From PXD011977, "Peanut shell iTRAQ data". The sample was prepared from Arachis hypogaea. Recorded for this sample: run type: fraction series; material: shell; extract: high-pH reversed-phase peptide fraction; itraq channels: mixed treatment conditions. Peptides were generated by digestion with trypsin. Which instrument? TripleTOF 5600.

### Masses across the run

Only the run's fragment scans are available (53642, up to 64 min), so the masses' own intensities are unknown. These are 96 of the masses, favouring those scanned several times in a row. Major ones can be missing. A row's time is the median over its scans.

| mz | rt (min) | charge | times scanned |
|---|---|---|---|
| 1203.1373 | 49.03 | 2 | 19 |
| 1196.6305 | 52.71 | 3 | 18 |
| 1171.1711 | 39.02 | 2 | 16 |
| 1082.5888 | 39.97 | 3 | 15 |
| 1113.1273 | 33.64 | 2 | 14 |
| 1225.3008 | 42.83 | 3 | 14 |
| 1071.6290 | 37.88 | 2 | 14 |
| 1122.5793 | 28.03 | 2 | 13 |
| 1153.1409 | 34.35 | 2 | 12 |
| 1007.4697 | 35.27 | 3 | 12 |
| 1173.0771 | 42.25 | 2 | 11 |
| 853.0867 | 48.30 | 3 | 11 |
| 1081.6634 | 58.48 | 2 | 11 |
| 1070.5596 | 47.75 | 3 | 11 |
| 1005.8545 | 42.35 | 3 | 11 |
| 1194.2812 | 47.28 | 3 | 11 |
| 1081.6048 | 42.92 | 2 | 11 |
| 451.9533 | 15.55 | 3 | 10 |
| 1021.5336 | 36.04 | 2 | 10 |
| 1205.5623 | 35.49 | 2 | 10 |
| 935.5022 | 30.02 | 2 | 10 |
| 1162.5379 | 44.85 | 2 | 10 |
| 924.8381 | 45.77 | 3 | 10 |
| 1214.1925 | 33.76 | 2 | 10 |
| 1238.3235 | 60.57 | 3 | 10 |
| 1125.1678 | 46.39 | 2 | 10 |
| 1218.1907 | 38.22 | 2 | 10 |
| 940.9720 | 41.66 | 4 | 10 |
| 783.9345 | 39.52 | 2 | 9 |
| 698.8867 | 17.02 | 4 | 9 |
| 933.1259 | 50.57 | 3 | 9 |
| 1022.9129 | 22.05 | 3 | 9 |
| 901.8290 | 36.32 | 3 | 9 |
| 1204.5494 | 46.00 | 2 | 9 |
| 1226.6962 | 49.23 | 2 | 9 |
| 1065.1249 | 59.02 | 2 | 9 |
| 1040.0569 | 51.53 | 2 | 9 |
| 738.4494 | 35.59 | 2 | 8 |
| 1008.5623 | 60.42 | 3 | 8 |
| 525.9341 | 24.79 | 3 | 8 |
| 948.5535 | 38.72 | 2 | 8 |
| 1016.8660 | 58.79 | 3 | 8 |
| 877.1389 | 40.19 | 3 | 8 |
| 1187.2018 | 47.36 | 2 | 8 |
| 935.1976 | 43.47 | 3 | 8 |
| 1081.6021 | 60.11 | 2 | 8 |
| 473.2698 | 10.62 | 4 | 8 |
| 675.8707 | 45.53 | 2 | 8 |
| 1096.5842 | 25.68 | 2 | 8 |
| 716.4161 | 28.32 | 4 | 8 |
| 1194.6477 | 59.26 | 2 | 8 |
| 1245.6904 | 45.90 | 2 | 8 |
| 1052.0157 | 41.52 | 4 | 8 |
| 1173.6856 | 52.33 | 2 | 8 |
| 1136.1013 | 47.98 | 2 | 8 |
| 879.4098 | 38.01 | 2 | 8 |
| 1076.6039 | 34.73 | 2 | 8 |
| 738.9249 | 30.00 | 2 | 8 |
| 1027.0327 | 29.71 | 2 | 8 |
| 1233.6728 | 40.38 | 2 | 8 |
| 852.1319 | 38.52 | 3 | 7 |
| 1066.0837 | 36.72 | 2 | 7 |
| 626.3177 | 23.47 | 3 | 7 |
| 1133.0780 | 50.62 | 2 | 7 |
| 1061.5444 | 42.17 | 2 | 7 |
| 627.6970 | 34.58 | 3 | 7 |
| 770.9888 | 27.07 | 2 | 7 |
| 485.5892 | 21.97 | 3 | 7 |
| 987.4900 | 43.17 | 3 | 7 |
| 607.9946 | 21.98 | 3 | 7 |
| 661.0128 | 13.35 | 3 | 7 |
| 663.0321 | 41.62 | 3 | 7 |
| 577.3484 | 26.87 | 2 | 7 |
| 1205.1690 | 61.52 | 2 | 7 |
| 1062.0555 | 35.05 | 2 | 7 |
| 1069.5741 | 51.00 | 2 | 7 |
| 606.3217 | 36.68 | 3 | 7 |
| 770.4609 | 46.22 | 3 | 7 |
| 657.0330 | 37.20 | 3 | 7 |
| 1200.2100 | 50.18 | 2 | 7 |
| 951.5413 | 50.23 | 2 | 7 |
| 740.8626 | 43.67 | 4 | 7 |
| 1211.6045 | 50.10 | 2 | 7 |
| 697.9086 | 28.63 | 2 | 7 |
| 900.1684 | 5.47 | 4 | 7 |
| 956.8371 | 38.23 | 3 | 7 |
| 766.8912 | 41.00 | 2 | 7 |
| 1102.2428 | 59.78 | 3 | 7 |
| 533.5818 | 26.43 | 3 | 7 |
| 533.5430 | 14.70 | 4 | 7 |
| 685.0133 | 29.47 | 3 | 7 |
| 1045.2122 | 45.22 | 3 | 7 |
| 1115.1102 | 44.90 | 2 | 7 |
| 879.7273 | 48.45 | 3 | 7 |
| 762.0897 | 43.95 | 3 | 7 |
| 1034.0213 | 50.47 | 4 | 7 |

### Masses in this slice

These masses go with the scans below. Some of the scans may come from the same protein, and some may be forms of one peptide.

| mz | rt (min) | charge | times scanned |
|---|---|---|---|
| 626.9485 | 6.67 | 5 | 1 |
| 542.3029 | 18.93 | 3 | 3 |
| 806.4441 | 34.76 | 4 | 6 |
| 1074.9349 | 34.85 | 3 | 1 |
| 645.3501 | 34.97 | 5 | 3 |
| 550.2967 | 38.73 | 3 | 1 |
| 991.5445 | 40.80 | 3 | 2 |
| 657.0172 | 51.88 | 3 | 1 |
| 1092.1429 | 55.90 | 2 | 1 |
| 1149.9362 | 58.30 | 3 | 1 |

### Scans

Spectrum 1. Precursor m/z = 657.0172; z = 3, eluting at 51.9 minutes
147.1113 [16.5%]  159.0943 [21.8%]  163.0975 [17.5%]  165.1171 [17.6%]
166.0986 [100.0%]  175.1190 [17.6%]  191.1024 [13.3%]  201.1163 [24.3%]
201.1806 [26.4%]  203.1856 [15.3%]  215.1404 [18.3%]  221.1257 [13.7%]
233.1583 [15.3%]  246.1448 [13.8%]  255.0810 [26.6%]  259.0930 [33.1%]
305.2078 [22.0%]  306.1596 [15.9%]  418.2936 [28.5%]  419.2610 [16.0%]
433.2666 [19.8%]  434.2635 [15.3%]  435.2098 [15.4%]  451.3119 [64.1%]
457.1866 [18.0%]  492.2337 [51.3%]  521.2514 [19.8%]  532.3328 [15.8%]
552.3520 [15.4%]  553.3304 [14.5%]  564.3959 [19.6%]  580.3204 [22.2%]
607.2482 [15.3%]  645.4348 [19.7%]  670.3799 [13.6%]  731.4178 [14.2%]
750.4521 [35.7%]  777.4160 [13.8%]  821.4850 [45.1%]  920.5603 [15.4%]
Assigned peaks:
175.12: y1
306.16: y2
433.27: b1
435.21: y3
552.35: a2
607.25: y5
750.45: b4
821.49: b5
920.56: b6
Ranked matches:
#1 [+304.2054]-QFIGAVVELTDGEMR	0.99

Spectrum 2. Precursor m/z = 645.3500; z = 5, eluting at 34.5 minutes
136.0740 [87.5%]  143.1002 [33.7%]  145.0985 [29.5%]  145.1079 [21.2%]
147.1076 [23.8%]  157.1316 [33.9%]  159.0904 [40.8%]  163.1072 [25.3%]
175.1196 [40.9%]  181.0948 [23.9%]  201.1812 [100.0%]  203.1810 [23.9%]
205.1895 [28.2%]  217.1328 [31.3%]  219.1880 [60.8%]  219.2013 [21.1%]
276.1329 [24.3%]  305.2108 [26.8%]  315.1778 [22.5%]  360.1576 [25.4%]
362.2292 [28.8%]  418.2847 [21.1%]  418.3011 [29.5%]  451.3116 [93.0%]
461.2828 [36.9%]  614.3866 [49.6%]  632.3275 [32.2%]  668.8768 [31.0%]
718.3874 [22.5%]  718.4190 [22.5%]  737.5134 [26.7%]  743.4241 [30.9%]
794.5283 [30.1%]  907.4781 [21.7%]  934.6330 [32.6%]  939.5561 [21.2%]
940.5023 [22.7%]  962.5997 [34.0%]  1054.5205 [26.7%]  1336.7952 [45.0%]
Assigned peaks:
136.07: imm. Y
305.21: cleaved tag
451.31: y1
737.51: b1
794.53: b2
1336.80: b7
Ranked matches:
#1 [+304.2054]-K[+304.2054]GPAPYNLEVPTYTFLEENK[+304.2054]	0.55
#2 [+304.2054]-DRQLIDLQEQHRVAQETLMYK[+304.2054]	0.10
More than one sequence is compatible with the scan.

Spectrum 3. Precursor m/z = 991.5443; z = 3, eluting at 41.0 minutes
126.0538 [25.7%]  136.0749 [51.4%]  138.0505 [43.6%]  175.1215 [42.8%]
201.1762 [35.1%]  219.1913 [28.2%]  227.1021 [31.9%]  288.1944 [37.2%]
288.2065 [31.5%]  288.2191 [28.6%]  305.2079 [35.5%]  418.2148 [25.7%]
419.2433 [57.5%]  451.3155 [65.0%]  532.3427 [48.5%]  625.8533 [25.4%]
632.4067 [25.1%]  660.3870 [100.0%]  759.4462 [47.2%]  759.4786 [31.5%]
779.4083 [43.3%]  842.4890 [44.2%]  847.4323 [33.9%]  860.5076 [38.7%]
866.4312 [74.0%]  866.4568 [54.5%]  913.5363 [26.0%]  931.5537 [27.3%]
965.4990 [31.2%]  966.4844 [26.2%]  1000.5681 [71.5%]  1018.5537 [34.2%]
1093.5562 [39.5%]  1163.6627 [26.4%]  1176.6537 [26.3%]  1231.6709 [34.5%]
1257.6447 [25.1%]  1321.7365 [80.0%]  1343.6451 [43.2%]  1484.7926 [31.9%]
Assigned peaks: nothing assigned
Ranked matches: no confident match

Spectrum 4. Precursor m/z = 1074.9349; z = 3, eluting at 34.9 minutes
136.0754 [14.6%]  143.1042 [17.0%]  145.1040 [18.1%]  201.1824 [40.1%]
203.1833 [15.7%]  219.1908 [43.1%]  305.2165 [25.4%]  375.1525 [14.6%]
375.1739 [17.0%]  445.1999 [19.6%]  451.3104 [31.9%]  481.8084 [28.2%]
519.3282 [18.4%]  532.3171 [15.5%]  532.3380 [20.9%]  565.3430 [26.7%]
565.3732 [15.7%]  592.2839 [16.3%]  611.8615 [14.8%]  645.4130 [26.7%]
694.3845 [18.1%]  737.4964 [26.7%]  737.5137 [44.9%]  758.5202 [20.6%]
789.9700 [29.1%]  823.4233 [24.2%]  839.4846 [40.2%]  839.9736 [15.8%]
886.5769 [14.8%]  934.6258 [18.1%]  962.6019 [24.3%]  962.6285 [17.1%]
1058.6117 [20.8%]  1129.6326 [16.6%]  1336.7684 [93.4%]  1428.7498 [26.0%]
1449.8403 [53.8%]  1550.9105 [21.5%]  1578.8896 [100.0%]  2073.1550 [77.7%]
Assigned peaks:
136.08: imm. Y
451.31: y1
481.81: b4^2
611.86: b6^2
694.38: y3
737.51: b1
789.97: b9^2
823.42: y4
839.48: b10^2
962.63: b4
1336.77: b7
1449.84: b8
1578.89: b9
Ranked matches:
#1 [+304.2054]-K[+304.2054]GPAPYNLEVPTYTFLEENK[+304.2054]	0.90

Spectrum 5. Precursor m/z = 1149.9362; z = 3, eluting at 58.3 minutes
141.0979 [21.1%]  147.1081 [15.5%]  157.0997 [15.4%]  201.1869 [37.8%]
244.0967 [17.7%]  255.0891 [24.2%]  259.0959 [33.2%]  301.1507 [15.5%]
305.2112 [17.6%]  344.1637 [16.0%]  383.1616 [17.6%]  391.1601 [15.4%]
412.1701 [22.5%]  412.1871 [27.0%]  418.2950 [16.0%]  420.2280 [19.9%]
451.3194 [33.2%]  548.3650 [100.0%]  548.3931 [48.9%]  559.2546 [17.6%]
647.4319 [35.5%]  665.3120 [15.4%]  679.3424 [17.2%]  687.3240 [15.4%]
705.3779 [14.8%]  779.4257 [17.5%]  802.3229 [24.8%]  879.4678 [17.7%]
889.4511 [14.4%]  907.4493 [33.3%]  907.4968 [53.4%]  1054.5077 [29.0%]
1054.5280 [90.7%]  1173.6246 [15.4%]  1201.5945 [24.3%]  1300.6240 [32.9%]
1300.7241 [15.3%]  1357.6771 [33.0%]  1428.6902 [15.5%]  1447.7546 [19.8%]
Assigned peaks:
305.21: cleaved tag
391.16: int DQF
420.23: b1
451.32: y1
548.37: y2
647.43: y3
879.47: a6
889.45: b6-H2O
907.45: b6
1054.53: b7
1201.59: b8
1357.68: b10
Ranked matches:
#1 [+304.2054]-DSGTLEFFVGALSEELPADQFQDVPK[+304.2054]	0.90

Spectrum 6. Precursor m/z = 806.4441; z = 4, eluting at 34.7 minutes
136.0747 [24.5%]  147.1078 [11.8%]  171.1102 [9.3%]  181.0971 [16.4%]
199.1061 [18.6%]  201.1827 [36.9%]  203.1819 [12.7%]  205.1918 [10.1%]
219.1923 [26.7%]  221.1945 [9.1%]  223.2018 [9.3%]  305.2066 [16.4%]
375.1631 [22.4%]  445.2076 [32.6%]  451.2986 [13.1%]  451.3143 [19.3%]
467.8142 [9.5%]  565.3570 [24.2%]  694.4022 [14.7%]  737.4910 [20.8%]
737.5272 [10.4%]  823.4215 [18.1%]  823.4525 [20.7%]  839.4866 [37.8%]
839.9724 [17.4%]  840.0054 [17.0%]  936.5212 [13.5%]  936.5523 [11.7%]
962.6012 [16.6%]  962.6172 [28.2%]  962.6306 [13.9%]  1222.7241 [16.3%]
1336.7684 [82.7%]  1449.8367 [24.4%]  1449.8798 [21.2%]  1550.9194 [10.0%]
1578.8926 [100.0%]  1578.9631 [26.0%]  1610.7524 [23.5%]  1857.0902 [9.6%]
The same neutral mass as scan 4, in a different charge state and at about the same time. Shared peaks include that scan's b1, b4, b7, b9, b10^2 and y1.
Assigned peaks:
136.07: imm. Y
171.11: int PT-CO
181.10: int PT-H2O
199.11: int PT
375.16: int PYN
451.31: y1
565.36: y2
694.40: y3
737.53: b1
823.45: y4
839.49: b10^2
936.52: y5
962.63: b4
1222.72: b6
1336.77: b7
1449.88: b8
1578.89: b9
Ranked matches:
#1 [+304.2054]-K[+304.2054]GPAPYNLEVPTYTFLEENK[+304.2054]	0.99

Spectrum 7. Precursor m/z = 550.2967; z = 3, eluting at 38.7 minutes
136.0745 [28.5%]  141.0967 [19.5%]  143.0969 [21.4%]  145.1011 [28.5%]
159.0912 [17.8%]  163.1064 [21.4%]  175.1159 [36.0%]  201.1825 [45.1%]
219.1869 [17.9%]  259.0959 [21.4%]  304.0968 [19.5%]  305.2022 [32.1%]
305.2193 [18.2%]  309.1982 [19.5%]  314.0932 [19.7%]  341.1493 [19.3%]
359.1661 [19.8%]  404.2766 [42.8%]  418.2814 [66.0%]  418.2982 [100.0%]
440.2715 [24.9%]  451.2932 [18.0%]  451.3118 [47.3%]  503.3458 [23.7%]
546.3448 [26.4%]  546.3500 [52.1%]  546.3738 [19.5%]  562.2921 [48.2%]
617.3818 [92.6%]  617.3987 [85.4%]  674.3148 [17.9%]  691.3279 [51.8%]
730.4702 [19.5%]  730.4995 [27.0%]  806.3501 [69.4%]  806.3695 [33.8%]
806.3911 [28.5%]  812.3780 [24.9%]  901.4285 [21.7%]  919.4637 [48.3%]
Assigned peaks:
175.12: y1
359.17: y3-NH3
418.30: b1
546.35: b2
562.29: y5
617.40: b3
674.31: y6-NH3
691.33: y6
730.47: b4
806.37: y7
901.43: y8-H2O
919.46: y8
Ranked matches:
#1 [+304.2054]-IQAIIDESVNSR	0.99

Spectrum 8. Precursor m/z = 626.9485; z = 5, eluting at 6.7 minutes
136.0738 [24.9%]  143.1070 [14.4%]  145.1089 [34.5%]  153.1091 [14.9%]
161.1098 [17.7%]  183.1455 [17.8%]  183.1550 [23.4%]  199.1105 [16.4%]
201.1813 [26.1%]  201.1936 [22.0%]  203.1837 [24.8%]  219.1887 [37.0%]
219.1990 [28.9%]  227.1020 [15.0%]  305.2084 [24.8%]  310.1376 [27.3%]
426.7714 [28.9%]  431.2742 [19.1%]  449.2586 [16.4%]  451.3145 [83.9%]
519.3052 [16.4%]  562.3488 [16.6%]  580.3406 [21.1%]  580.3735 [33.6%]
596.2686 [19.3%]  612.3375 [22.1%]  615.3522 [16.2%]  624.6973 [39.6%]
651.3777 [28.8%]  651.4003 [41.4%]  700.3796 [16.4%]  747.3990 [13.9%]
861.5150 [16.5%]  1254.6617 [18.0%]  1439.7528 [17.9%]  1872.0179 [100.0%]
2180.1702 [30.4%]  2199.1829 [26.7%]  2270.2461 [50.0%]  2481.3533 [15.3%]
Assigned peaks:
305.21: cleaved tag
426.77: b2^2
431.27: y5^2
451.31: y1
519.31: b5^2
562.35: y2-H2O
612.34: b7^2
624.70: b10^3
651.40: y3
1439.75: b9
2199.18: b13
2270.25: b14
Ranked matches:
#1 [+304.2054]-K[+304.2054]DGGAGESEK[+304.2054]PETAPIAEK[+304.2054]	0.99

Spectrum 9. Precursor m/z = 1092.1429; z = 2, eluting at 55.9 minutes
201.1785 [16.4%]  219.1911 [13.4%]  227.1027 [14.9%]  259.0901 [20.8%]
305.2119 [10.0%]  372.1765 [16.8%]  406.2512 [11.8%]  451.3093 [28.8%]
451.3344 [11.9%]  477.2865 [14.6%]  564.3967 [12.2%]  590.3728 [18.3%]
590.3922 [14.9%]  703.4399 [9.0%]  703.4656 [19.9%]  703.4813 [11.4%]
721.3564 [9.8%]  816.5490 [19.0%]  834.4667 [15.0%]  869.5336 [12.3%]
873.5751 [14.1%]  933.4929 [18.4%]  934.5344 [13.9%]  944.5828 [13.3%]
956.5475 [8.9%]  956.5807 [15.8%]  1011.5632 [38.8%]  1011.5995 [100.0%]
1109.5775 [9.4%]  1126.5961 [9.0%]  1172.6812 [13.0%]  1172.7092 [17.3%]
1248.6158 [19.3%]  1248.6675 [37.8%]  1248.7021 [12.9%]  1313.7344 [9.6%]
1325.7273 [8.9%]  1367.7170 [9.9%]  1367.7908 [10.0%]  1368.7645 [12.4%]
Assigned peaks:
305.21: cleaved tag
590.37: b3
703.47: b4
816.55: b5
873.58: b6
1011.60: y11
1109.58: y12-NH3
1172.71: b9
1367.79: y15
Ranked matches:
#1 [+304.2054]-TALLLGAIDPAIGGIAISGR	0.90

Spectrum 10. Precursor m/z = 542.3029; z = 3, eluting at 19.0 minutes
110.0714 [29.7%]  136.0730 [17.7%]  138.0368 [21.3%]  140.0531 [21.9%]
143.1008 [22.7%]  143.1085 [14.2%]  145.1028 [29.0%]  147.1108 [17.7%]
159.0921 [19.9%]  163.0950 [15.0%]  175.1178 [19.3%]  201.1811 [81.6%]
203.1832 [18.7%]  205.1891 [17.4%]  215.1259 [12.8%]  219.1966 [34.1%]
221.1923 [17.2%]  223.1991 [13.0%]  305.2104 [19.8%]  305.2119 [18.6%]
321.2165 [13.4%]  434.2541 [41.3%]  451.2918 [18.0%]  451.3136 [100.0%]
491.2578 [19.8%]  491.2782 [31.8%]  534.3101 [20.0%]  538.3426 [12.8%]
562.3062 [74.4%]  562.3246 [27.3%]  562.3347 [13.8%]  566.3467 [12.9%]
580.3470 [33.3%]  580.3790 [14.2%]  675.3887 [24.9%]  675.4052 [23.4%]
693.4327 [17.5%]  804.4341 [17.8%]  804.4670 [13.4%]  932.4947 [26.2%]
Assigned peaks:
305.21: cleaved tag
434.25: b1
451.31: y1
491.28: b2
534.31: a3
562.31: b3
580.35: y2
675.41: b4
693.43: y3
804.43: b5
804.47: y4-NH3
932.49: b6
Ranked matches:
#1 [+304.2054]-EGALEQLEK[+304.2054]	0.99

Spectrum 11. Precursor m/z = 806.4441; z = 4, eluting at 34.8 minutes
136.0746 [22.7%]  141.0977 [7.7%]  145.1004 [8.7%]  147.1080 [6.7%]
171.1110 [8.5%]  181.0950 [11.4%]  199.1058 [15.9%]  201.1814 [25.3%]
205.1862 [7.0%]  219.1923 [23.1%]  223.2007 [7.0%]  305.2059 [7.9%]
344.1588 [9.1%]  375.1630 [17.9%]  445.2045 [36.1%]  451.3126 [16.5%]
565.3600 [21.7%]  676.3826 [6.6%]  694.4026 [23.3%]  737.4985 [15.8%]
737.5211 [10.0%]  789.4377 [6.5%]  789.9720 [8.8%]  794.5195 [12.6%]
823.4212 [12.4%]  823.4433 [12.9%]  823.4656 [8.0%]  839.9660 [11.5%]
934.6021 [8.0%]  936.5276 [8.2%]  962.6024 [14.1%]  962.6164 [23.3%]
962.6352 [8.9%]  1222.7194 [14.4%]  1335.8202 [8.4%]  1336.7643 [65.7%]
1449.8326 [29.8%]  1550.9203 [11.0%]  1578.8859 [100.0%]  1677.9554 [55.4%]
The same precursor as scan 6 and at about the same time. The peaks in common include scan 6's b6, b7, b9, y1, y2, y3, y4 and y5.
Assigned peaks:
136.07: imm. Y
171.11: int PT-CO
181.10: int PT-H2O
199.11: int PT
375.16: int PYN
451.31: y1
565.36: y2
676.38: y3-H2O
694.40: y3
737.52: b1
789.97: b9^2
794.52: b2
823.44: y4
936.53: y5
962.62: b4
1222.72: b6
1336.76: b7
1449.83: b8
1578.89: b9
1677.96: b10
Ranked matches:
#1 [+304.2054]-K[+304.2054]GPAPYNLEVPTYTFLEENK[+304.2054]	0.99

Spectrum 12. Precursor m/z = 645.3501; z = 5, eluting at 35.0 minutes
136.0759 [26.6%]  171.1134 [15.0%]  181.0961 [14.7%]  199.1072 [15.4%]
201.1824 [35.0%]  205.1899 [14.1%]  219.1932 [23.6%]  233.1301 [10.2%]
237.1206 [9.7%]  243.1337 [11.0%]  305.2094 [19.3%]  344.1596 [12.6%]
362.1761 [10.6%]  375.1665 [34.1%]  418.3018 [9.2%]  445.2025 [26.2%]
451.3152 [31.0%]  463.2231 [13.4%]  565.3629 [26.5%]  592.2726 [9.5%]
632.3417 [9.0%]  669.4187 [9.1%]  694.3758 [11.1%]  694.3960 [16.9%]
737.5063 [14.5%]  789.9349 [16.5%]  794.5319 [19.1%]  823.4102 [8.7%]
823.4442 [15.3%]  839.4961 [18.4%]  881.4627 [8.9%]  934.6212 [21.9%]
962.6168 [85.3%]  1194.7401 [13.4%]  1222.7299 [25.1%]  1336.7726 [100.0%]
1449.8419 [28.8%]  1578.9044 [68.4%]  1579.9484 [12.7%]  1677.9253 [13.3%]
The same neutral mass as scan 6, in a different charge state and at about the same time. The peaks in common include that scan's b6, b7, b9, b10^2, y1, y2, y3 and y4.
Assigned peaks:
136.08: imm. Y
171.11: int PT-CO
181.10: int PT-H2O
199.11: int PT
243.13: int LE
305.21: cleaved tag
375.17: int PYN
451.32: y1
565.36: y2
694.40: y3
737.51: b1
794.53: b2
823.44: y4
839.50: b10^2
934.62: a4
962.62: b4
1194.74: a6
1222.73: b6
1336.77: b7
1449.84: b8
1578.90: b9
Ranked matches:
#1 [+304.2054]-K[+304.2054]GPAPYNLEVPTYTFLEENK[+304.2054]	0.99

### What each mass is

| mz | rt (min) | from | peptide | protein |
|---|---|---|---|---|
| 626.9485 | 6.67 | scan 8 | [+304.2054]-K[+304.2054]DGGAGESEK[+304.2054]PETAPIAEK[+304.2054] | MBD domain-containing protein (A0A445EME7) |
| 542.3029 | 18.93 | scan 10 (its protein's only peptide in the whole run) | [+304.2054]-EGALEQLEK[+304.2054] | ATP synthase subunit alpha (A0A445A0S5) (rests on one peptide) |
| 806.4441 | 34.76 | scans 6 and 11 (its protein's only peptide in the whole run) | [+304.2054]-K[+304.2054]GPAPYNLEVPTYTFLEENK[+304.2054] | quinol--cytochrome-c reductase (A0A444YS04) (rests on one peptide) |
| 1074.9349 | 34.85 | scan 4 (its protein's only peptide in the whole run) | [+304.2054]-K[+304.2054]GPAPYNLEVPTYTFLEENK[+304.2054] | quinol--cytochrome-c reductase (A0A444YS04) (rests on one peptide) |
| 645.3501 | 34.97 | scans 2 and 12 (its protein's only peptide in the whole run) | [+304.2054]-K[+304.2054]GPAPYNLEVPTYTFLEENK[+304.2054] | quinol--cytochrome-c reductase (A0A444YS04) (rests on one peptide) |
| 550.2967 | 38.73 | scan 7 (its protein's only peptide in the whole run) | [+304.2054]-IQAIIDESVNSR | K Homology domain-containing protein (A0A445CID4) (rests on one peptide) |
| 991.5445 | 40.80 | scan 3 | not assigned | - |
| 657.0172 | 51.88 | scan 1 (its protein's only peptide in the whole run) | [+304.2054]-QFIGAVVELTDGEMR | RNA helicase (A0A444X7M2) (rests on one peptide) |
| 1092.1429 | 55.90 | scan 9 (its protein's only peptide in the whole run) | [+304.2054]-TALLLGAIDPAIGGIAISGR | Mg-protoporphyrin IX chelatase (A0A444Z872) (rests on one peptide) |
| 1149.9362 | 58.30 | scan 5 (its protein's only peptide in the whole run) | [+304.2054]-DSGTLEFFVGALSEELPADQFQDVPK[+304.2054] | DYW domain-containing protein (A0A445AAW1) (rests on one peptide) |